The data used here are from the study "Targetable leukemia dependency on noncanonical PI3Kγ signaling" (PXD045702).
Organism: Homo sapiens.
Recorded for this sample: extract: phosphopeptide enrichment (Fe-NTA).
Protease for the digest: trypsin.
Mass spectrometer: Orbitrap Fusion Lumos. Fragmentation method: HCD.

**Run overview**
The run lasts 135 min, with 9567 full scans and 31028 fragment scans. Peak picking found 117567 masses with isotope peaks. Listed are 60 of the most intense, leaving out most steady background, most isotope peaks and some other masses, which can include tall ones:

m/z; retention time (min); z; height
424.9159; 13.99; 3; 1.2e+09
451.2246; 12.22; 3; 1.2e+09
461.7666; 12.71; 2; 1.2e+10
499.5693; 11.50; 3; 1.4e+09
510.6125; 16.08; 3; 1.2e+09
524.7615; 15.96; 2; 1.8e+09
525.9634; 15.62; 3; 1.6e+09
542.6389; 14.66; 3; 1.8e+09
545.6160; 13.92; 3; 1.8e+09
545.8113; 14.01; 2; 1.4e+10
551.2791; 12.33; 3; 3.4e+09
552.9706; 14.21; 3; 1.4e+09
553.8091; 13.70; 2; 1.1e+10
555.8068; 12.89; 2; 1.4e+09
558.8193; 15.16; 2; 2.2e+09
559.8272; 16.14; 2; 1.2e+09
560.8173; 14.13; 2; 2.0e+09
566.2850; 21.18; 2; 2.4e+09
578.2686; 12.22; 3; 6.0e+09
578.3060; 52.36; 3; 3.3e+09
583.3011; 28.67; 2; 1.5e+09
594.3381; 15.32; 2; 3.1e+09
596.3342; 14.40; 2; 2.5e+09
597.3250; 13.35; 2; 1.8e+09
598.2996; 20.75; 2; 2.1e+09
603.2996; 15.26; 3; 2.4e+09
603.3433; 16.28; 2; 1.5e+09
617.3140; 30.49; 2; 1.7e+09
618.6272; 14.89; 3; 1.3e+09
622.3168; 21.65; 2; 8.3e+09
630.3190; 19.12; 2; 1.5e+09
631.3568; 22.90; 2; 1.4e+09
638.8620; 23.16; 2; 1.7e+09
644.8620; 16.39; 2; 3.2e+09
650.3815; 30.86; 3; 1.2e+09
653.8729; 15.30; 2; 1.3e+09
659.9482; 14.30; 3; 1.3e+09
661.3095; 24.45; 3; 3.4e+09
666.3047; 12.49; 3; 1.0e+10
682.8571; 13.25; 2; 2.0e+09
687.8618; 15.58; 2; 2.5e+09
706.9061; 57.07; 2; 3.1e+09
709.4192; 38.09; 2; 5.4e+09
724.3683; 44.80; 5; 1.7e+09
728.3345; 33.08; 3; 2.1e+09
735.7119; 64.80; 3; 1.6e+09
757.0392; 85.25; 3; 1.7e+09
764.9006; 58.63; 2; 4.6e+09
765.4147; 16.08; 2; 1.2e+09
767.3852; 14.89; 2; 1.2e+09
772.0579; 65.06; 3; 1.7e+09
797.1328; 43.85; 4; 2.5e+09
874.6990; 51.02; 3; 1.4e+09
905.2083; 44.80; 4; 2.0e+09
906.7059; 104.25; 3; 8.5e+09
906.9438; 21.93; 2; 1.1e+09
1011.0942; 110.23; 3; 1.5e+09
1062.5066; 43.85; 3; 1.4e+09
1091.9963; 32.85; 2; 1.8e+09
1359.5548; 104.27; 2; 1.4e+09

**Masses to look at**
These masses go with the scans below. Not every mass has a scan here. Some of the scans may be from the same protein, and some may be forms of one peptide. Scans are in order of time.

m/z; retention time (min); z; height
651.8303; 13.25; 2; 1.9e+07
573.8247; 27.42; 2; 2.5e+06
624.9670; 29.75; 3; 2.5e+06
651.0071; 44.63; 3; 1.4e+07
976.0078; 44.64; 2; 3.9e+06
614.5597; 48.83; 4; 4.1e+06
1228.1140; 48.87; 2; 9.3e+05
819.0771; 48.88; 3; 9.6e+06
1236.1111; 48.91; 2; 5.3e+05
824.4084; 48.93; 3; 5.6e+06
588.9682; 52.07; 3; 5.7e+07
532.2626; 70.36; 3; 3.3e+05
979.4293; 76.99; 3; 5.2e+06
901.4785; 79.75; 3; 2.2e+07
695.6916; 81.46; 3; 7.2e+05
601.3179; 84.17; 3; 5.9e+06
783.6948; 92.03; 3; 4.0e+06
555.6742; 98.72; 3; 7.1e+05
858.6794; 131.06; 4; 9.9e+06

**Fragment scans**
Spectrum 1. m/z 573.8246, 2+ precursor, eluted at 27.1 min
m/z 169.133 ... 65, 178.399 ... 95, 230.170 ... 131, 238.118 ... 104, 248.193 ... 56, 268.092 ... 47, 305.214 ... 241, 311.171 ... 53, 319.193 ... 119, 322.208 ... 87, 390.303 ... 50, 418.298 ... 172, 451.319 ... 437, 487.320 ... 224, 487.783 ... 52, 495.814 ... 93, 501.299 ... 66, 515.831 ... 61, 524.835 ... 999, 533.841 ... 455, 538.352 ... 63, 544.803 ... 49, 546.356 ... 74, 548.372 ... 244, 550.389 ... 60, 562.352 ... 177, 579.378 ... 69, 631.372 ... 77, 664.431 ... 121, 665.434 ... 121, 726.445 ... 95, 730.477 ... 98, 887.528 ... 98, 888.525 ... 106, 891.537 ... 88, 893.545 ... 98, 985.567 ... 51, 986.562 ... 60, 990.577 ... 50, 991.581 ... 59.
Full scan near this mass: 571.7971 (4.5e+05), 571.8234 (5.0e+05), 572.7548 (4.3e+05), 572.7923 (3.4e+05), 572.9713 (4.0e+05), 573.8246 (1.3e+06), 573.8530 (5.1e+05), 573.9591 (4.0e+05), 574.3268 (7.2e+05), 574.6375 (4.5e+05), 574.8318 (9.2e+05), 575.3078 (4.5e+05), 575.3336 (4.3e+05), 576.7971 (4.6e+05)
Possible sequences: unknown

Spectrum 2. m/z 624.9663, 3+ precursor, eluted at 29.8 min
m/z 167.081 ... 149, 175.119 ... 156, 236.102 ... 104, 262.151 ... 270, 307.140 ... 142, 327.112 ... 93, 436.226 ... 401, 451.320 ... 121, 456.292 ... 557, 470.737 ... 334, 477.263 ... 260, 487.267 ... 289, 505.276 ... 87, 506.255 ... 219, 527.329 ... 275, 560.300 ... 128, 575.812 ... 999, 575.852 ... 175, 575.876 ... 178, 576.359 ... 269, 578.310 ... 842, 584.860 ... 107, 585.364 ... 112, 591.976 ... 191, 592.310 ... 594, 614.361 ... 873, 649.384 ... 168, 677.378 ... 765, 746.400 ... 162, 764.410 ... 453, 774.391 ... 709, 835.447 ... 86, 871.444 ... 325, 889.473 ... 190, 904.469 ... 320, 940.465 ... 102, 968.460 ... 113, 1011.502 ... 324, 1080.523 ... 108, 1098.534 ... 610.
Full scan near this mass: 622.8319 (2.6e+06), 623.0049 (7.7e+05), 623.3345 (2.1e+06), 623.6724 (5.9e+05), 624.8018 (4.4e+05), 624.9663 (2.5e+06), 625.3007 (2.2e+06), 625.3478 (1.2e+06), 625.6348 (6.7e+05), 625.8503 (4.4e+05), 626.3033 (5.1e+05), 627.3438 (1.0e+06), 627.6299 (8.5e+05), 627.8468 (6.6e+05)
Possible sequences:
1. (+304.21)-GDTVSAS(+79.97)PC(+57.02)SAPLAR [99%]
Protein: Superkiller complex protein 2 (SKIC2, Q15477)
Annotation: 614.36 (y6), 578.31 (b3), 677.38 (b4), 774.39 (y7), 1098.53 (y11-H3PO4), 592.31 (parent-H3PO4+++), 456.29 (y4), 764.41 (b5), 436.23 (y8++), 470.74 (y9-H3PO4++), 871.44 (y8), 1011.50 (y10-H3PO4), 904.47 (b7-H3PO4), 527.33 (y5), 477.26 (b2), 506.26 (y10-H3PO4++), 649.38 (a4), 746.40 (b5-H2O), 175.12 (y1), 560.30 (b3-H2O), 940.47 (y9-H3PO4), 835.45 (b6)

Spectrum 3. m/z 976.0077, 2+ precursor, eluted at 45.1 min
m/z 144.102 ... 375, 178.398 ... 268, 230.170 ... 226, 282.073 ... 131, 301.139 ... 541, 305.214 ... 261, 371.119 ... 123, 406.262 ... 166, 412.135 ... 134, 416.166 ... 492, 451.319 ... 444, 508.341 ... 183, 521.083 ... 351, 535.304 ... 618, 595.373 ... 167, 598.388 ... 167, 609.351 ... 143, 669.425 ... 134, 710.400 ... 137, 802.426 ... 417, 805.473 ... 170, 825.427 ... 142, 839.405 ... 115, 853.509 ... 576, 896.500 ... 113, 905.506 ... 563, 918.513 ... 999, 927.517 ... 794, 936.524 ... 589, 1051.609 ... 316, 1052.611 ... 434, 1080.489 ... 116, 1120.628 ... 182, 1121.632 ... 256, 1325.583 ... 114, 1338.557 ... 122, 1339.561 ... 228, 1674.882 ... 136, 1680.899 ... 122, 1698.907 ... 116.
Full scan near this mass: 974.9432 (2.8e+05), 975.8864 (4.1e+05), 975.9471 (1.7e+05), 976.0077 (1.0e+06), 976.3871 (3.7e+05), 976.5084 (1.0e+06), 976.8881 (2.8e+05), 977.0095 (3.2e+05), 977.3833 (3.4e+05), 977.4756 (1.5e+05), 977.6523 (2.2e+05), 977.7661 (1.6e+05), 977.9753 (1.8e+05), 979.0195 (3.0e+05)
Possible sequences:
1. (+304.21)-TEPTS(+79.97)PTPSAFK(+304.21) [95%]
Protein: Proline and serine-rich protein 1 (PROSER1, Q86XN7)
Annotation: 535.30 (b2), 853.51 (y5), 451.32 (y1), 802.43 (b5-H3PO4), 1051.61 (y7), 305.21 (cleaved tag), 1120.63 (y8-H3PO4), 598.39 (y2), 406.26 (b1), 669.43 (y3), 1080.49 (b7-H2O)

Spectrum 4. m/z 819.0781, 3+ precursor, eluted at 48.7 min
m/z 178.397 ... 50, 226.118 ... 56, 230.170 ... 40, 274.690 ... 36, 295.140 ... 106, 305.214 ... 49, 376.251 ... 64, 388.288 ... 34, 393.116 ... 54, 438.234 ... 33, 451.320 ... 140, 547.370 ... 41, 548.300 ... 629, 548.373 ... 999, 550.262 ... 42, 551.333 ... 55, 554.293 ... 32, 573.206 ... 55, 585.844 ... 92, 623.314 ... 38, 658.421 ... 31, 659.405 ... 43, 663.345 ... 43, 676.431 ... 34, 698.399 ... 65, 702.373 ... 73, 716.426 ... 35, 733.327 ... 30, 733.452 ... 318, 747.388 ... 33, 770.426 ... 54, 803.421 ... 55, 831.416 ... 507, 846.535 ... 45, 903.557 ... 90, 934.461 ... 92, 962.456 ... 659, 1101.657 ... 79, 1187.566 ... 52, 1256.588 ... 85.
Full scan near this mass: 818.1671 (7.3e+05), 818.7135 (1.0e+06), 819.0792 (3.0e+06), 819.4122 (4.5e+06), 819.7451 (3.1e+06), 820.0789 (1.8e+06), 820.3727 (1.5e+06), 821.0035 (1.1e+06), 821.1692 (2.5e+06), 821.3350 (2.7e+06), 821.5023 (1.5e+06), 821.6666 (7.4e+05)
Possible sequences:
1. (+304.21)-AGDPGEMPQS(+79.97)PTGLGQPK(+304.21) [99%]
Protein: Bromodomain adjacent to zinc finger domain protein 2A (BAZ2A, Q9UIF9)
Annotation: 548.37 (y2), 962.46 (b7), 548.30 (b3), 831.42 (b6), 733.45 (y4), 451.32 (y1), 585.84 (y9-H3PO4++), 934.46 (a7), 903.56 (y6), 1256.59 (b10-H3PO4), 1101.66 (y8), 702.37 (b5), 698.40 (y11-H3PO4++), 376.25 (b1), 226.12 (internal PQ), 551.33 (y8++), 803.42 (a6), 393.12 (internal PQS(+79.97)), 1187.57 (b9), 305.21 (cleaved tag), 846.54 (y5), 659.41 (y3-NH3), 274.69 (y2++), 716.43 (y4-NH3), 676.43 (y3), 747.39 (y11++), 554.29 (internal PTGLGQ), 658.42 (y3-H2O)

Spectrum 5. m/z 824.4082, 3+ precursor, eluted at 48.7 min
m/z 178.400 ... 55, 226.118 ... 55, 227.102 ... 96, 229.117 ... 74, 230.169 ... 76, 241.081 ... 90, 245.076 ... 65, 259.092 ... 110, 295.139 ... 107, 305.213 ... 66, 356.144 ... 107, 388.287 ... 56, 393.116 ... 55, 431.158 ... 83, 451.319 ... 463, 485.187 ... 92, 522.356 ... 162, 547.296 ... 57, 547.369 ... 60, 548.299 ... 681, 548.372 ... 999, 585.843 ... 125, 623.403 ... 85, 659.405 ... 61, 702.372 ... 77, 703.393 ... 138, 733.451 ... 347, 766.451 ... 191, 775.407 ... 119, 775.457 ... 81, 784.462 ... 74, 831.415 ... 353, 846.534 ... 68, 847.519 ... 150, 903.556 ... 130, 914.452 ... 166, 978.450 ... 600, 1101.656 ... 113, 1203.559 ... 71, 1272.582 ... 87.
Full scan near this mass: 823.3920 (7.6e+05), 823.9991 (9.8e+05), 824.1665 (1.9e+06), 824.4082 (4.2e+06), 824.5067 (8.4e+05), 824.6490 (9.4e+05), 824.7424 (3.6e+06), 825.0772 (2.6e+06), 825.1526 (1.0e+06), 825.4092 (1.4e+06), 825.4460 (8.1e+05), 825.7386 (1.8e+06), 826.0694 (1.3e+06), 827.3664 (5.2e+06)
Relative to scan 4, the neutral mass is about 15.99 Da heavier. Shared peaks include scan 4's b5, b6, y1, y2, y4, y5, y6 and y8. Shifted by that mass: scan 4's b7 to 978.45, b9 to 1203.56.
Possible sequences:
1. (+304.21)-AGDPGEM(+15.99)PQS(+79.97)PTGLGQPK(+304.21) [98%]
Protein: Bromodomain adjacent to zinc finger domain protein 2A (BAZ2A, Q9UIF9)
Annotation: 548.37 (y2), 548.30 (b3), 978.45 (b7), 451.32 (y1), 831.42 (b6), 733.45 (y4), 914.45 (b7-CH4SO), 903.56 (y6), 585.84 (y9-H3PO4++), 1101.66 (y8), 1272.58 (b10-H3PO4), 431.16 (internal PGEM(+15.99)), 702.37 (b5), 1203.56 (b9), 846.53 (y5), 305.21 (cleaved tag), 659.41 (y3-NH3), 226.12 (internal PQ), 393.12 (internal PQS(+79.97))

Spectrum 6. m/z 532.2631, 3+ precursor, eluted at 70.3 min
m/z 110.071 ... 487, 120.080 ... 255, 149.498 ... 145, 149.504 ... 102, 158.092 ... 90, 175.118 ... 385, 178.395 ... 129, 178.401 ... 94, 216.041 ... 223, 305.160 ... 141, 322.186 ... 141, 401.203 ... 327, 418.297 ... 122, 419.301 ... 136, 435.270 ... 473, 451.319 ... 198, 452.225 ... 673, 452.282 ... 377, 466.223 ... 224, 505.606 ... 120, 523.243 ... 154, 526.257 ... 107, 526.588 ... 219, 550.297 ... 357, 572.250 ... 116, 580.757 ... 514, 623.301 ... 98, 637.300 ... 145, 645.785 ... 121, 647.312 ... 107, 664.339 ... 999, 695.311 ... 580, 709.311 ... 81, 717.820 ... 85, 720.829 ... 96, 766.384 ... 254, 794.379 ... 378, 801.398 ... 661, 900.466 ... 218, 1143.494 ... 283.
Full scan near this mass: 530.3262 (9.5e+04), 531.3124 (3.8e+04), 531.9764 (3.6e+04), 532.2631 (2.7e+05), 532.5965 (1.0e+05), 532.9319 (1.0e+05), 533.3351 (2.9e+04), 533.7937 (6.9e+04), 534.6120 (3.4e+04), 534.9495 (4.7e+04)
Possible sequences:
1. (+304.21)-FY(+79.97)VHNDIFR [99%]
Protein: Ras GTPase-activating protein-binding protein 1 (G3BP1, Q13283)
Annotation: 664.34 (y5), 801.40 (y6), 695.31 (b2), 580.76 (b6++), 110.07 (immonium H), 435.27 (y3), 175.12 (y1), 794.38 (b3), 452.28 (b1), 550.30 (y4), 401.20 (y6++), 1143.49 (y8), 120.08 (immonium F), 766.38 (a3), 466.22 (b4++), 216.04 (immonium Y(ph)), 526.59 (parent-NH3+++), 900.47 (y7), 523.24 (b5++), 637.30 (b7++), 322.19 (y2), 305.16 (y2-NH3), 572.25 (y8++), 526.26 (parent-H2O+++), 647.31 (y5-NH3), 158.09 (y1-NH3)

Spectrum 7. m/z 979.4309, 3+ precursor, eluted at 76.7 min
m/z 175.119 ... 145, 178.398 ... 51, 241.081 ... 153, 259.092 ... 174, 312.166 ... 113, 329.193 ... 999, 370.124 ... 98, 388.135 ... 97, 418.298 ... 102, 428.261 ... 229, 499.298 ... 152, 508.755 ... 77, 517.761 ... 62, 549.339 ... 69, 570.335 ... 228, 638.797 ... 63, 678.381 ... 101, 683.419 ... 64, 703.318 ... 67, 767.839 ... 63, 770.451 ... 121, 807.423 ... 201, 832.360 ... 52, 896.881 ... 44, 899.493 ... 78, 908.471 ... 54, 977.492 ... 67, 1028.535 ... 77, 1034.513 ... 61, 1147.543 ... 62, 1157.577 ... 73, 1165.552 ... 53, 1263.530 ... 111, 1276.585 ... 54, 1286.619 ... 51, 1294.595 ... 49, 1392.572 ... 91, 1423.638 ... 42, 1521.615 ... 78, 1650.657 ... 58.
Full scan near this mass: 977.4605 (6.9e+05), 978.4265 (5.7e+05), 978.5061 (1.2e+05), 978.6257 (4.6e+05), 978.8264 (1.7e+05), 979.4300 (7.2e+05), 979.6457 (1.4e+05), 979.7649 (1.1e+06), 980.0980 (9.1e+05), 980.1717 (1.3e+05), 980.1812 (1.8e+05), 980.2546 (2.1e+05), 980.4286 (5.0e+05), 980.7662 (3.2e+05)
Possible sequences:
1. (+304.21)-IMEETS(+79.97)GMEEEEEEESIAAVPGR [95%]
Protein: Bromodomain adjacent to zinc finger domain protein 2A (BAZ2A, Q9UIF9)
Annotation: 329.19 (y3), 428.26 (y4), 570.34 (y6), 807.42 (b4), 259.09 (internal EE), 241.08 (internal EE-H2O), 499.30 (y5), 175.12 (y1), 770.45 (y8), 312.17 (y3-NH3), 1263.53 (b8), 418.30 (b1), 678.38 (b3), 370.12 (internal EEE-H2O), 388.14 (internal EEE), 1392.57 (b9), 1521.62 (b10), 899.49 (y9), 1028.54 (y10), 1157.58 (y11), 549.34 (b2), 977.49 (b6-H3PO4), 683.42 (y7), 1034.51 (b7-H3PO4), 1650.66 (b11), 908.47 (b5), 1165.55 (b8-H3PO4), 1286.62 (y12), 1294.60 (b9-H3PO4), 1423.64 (b10-H3PO4)

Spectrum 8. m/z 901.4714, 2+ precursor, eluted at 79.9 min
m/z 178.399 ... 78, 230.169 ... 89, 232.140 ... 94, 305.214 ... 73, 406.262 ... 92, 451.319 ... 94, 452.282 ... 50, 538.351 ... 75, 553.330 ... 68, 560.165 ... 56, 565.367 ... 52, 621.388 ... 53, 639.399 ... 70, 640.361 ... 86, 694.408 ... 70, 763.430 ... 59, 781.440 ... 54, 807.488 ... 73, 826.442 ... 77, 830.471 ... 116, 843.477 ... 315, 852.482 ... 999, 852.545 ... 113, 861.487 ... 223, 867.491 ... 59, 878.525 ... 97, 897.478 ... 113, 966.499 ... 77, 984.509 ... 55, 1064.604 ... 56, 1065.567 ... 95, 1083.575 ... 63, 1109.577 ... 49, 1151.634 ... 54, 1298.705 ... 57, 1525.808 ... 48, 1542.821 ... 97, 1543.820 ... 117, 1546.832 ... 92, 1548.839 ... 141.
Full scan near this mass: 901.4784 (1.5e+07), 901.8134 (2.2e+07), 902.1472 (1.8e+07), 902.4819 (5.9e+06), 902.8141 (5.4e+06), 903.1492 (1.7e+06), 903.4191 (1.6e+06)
Possible sequences:
1. (+304.21)-TFSWASVT(+79.97)SK(+304.21) [65%]
2. (+304.21)-TFSWAS(+79.97)VTSK(+304.21) [30%]
Too few site-determining ions to place the modification firmly.
Protein: Ras GTPase-activating protein-binding protein 1 (G3BP1, Q13283)
Annotation (first sequence): 852.48 (parent-H3PO4++), 897.48 (b5), 878.53 (y6-H3PO4), 1065.57 (b7-H2O), 451.32 (y1), 406.26 (b1), 640.36 (b3), 966.50 (b6-H2O), 826.44 (b4), 538.35 (y2), 305.21 (cleaved tag), 807.49 (y5-H3PO4), 553.33 (b2), 1083.58 (b7), 1298.71 (y9-H3PO4), 1064.60 (y7-H3PO4), 984.51 (b6), 1151.63 (y8-H3PO4), 621.39 (y3-H3PO4)

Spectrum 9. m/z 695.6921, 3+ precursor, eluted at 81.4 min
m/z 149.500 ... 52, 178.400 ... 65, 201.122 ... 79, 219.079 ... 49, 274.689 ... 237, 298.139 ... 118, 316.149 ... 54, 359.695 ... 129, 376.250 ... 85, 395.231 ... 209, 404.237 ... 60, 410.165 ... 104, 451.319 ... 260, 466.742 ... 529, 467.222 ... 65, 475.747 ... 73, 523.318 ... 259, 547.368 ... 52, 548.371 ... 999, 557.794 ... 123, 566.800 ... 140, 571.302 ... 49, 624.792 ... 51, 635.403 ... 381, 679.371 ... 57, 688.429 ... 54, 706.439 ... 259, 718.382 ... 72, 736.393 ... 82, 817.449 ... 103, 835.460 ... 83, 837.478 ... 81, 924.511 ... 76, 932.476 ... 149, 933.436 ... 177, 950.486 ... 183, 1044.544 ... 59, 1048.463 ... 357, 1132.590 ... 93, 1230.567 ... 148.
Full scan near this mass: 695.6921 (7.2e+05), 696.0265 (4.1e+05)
Possible sequences:
1. (+304.21)-AFSS(+79.97)GVDLSMASPK(+304.21) [55%]
2. (+304.21)-AFS(+79.97)SGVDLSMASPK(+304.21) [45%]
Too few site-determining ions to place the modification firmly.
Protein: E3 ubiquitin-protein ligase RNF135 (RNF135, Q8IUD6)
Annotation (first sequence): 548.37 (y2), 635.40 (y3), 1048.46 (b7), 451.32 (y1), 523.32 (b2), 706.44 (y4), 274.69 (y2++), 950.49 (b7-H3PO4), 933.44 (b6), 1230.57 (b9-H2O), 298.14 (internal DLS-H2O), 376.25 (b1), 835.46 (b6-H3PO4), 736.39 (b5-H3PO4), 837.48 (y5), 201.12 (internal LS), 924.51 (y6), 679.37 (b4-H3PO4), 316.15 (internal DLS), 688.43 (y4-H2O), 219.08 (internal SM)

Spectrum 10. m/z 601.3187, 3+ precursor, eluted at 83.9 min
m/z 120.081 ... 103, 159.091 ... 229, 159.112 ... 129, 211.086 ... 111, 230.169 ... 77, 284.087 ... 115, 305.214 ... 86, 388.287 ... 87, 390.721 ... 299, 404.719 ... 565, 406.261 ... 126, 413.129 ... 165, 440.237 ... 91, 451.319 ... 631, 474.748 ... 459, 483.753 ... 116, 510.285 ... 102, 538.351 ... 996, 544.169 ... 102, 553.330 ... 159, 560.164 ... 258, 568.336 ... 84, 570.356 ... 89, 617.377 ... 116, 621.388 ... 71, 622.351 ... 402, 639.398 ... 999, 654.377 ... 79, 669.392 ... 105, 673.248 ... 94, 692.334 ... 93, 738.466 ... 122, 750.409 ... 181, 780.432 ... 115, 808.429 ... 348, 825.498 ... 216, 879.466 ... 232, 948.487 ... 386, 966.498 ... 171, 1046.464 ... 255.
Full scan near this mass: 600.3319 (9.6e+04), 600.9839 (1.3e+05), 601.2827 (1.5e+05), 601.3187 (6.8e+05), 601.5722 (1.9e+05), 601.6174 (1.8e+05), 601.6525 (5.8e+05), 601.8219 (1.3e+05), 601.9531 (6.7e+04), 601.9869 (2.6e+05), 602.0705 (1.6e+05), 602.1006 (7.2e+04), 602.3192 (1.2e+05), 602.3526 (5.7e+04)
Possible sequences:
1. (+304.21)-TFS(+79.97)WASVTSK(+304.21) [99%]
Protein: Ras GTPase-activating protein-binding protein 1 (G3BP1, Q13283)
Annotation: 639.40 (y3), 538.35 (y2), 451.32 (y1), 622.35 (b3-H3PO4), 808.43 (b4-H3PO4), 1046.46 (b6-H2O), 879.47 (b5-H3PO4), 159.09 (immonium W), 825.50 (y5), 966.50 (b6-H3PO4), 553.33 (b2), 406.26 (b1), 738.47 (y4), 120.08 (immonium F), 692.33 (a3), 305.21 (cleaved tag), 621.39 (y3-H2O)

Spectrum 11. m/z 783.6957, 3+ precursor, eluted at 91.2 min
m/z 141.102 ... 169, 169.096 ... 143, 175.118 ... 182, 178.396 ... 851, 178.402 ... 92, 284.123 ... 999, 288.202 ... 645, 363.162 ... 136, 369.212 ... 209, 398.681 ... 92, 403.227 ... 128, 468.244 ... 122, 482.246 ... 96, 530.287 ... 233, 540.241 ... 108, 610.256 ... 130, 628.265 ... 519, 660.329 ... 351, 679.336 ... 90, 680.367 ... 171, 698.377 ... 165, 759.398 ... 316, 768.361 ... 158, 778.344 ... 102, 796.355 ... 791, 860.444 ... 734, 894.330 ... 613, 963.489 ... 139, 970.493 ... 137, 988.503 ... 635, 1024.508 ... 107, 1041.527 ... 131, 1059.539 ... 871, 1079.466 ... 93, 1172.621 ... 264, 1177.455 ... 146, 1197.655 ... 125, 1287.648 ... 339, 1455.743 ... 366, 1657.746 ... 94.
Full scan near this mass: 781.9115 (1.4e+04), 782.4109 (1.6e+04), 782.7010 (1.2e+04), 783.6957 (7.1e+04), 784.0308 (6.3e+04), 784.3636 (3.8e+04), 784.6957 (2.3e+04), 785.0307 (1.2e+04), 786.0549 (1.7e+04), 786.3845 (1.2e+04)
Possible sequences:
1. (+304.21)-SS(+79.97)S(+79.97)PAPADIAQTVQEDLR [50%]
2. (+304.21)-S(+79.97)SS(+79.97)PAPADIAQTVQEDLR [30%]
3. (+304.21)-S(+79.97)S(+79.97)SPAPADIAQTVQEDLR [15%]
Too few site-determining ions to place the modification firmly.
Protein: Ras GTPase-activating protein-binding protein 1 (G3BP1, Q13283)
Annotation (first sequence): 284.12 (internal PAD), 1059.54 (y9), 796.36 (b5-H3PO4), 860.44 (y7), 288.20 (y2), 988.50 (y8), 894.33 (b5), 628.27 (b3-H3PO4), 1455.74 (y13), 660.33 (y5), 1287.65 (y11), 759.40 (y6), 1172.62 (y10), 175.12 (y1), 141.10 (internal PA-CO), 1177.46 (b8), 169.10 (internal PA), 970.49 (y8-H2O), 1041.53 (y9-H2O), 403.23 (y3), 468.24 (internal PADIA), 1079.47 (b8-H3PO4)

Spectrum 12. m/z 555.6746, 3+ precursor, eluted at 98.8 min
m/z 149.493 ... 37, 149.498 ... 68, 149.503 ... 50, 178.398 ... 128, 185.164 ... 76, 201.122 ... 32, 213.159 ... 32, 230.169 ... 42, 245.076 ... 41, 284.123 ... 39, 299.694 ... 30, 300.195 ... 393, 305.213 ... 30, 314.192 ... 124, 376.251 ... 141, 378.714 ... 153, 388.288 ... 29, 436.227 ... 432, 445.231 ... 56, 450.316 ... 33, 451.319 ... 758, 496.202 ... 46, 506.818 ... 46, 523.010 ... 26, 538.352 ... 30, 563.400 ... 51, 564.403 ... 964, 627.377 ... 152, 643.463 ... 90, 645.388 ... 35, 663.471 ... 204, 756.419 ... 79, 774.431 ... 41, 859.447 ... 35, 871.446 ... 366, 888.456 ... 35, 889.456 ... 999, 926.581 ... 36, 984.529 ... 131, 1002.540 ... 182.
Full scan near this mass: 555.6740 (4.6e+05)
Possible sequences:
1. (+304.21)-AS(-18.01)SLEDLVLK(+304.21) [45%]
2. (+304.21)-ASS(-18.01)LEDLVLK(+304.21) [40%]
Too few site-determining ions to place the modification firmly.
Protein: Superkiller complex protein 2 (SKIC2, Q15477)
Annotation (first sequence): 889.46 (b6), 564.40 (y2), 451.32 (y1), 871.45 (b6-H2O), 663.47 (y3), 1002.54 (b7), 627.38 (b4-H2O), 376.25 (b1), 984.53 (b7-H2O), 756.42 (b5-H2O), 185.16 (internal LV-CO), 245.08 (internal ED), 774.43 (b5), 645.39 (b4), 201.12 (internal SL), 213.16 (internal LV), 305.21 (cleaved tag)

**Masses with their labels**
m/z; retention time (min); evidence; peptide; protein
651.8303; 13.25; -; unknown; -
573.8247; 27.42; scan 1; unknown; -
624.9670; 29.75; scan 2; (+304.21)-GDTVSAS(+79.97)PC(+57.02)SAPLAR; SKIC2
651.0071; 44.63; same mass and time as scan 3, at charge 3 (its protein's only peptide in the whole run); (+304.21)-TEPTS(+79.97)PTPSAFK(+304.21); PROSER1 (rests on one peptide)
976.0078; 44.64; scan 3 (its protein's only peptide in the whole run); (+304.21)-TEPTS(+79.97)PTPSAFK(+304.21); PROSER1 (rests on one peptide)
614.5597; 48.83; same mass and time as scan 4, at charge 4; (+304.21)-AGDPGEMPQS(+79.97)PTGLGQPK(+304.21); BAZ2A
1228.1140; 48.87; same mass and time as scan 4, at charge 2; (+304.21)-AGDPGEMPQS(+79.97)PTGLGQPK(+304.21); BAZ2A
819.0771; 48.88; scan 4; (+304.21)-AGDPGEMPQS(+79.97)PTGLGQPK(+304.21); BAZ2A
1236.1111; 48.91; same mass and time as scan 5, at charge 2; (+304.21)-AGDPGEM(+15.99)PQS(+79.97)PTGLGQPK(+304.21); BAZ2A
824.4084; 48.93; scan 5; (+304.21)-AGDPGEM(+15.99)PQS(+79.97)PTGLGQPK(+304.21); BAZ2A
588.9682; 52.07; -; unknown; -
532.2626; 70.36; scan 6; (+304.21)-FY(+79.97)VHNDIFR; G3BP1
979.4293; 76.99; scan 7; (+304.21)-IMEETS(+79.97)GMEEEEEEESIAAVPGR; BAZ2A
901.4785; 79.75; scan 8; (+304.21)-TFSWASVT(+79.97)SK(+304.21) (site uncertain); G3BP1
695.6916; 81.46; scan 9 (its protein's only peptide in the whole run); (+304.21)-AFSS(+79.97)GVDLSMASPK(+304.21) (site uncertain); RNF135 (rests on one peptide)
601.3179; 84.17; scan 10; (+304.21)-TFS(+79.97)WASVTSK(+304.21); G3BP1
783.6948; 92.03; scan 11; (+304.21)-SS(+79.97)S(+79.97)PAPADIAQTVQEDLR (site uncertain); G3BP1
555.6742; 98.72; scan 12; (+304.21)-AS(-18.01)SLEDLVLK(+304.21) (site uncertain); SKIC2
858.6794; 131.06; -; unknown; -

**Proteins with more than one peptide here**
- Scans 2 and 12: 2 peptides of Superkiller complex protein 2 (SKIC2, Q15477). These scans cover residues 239-263 of its 1246 residues.
- Scans 4, 5 and 7: 2 peptides of Bromodomain adjacent to zinc finger domain protein 2A (BAZ2A, Q9UIF9). These scans cover residues 1046-1068 and 1388-1405 of its 1905 residues.
- Scans 6, 8, 10 and 11: 3 peptides of Ras GTPase-activating protein-binding protein 1 (G3BP1, Q13283). These scans cover residues 124-132 and 230-257 of its 466 residues.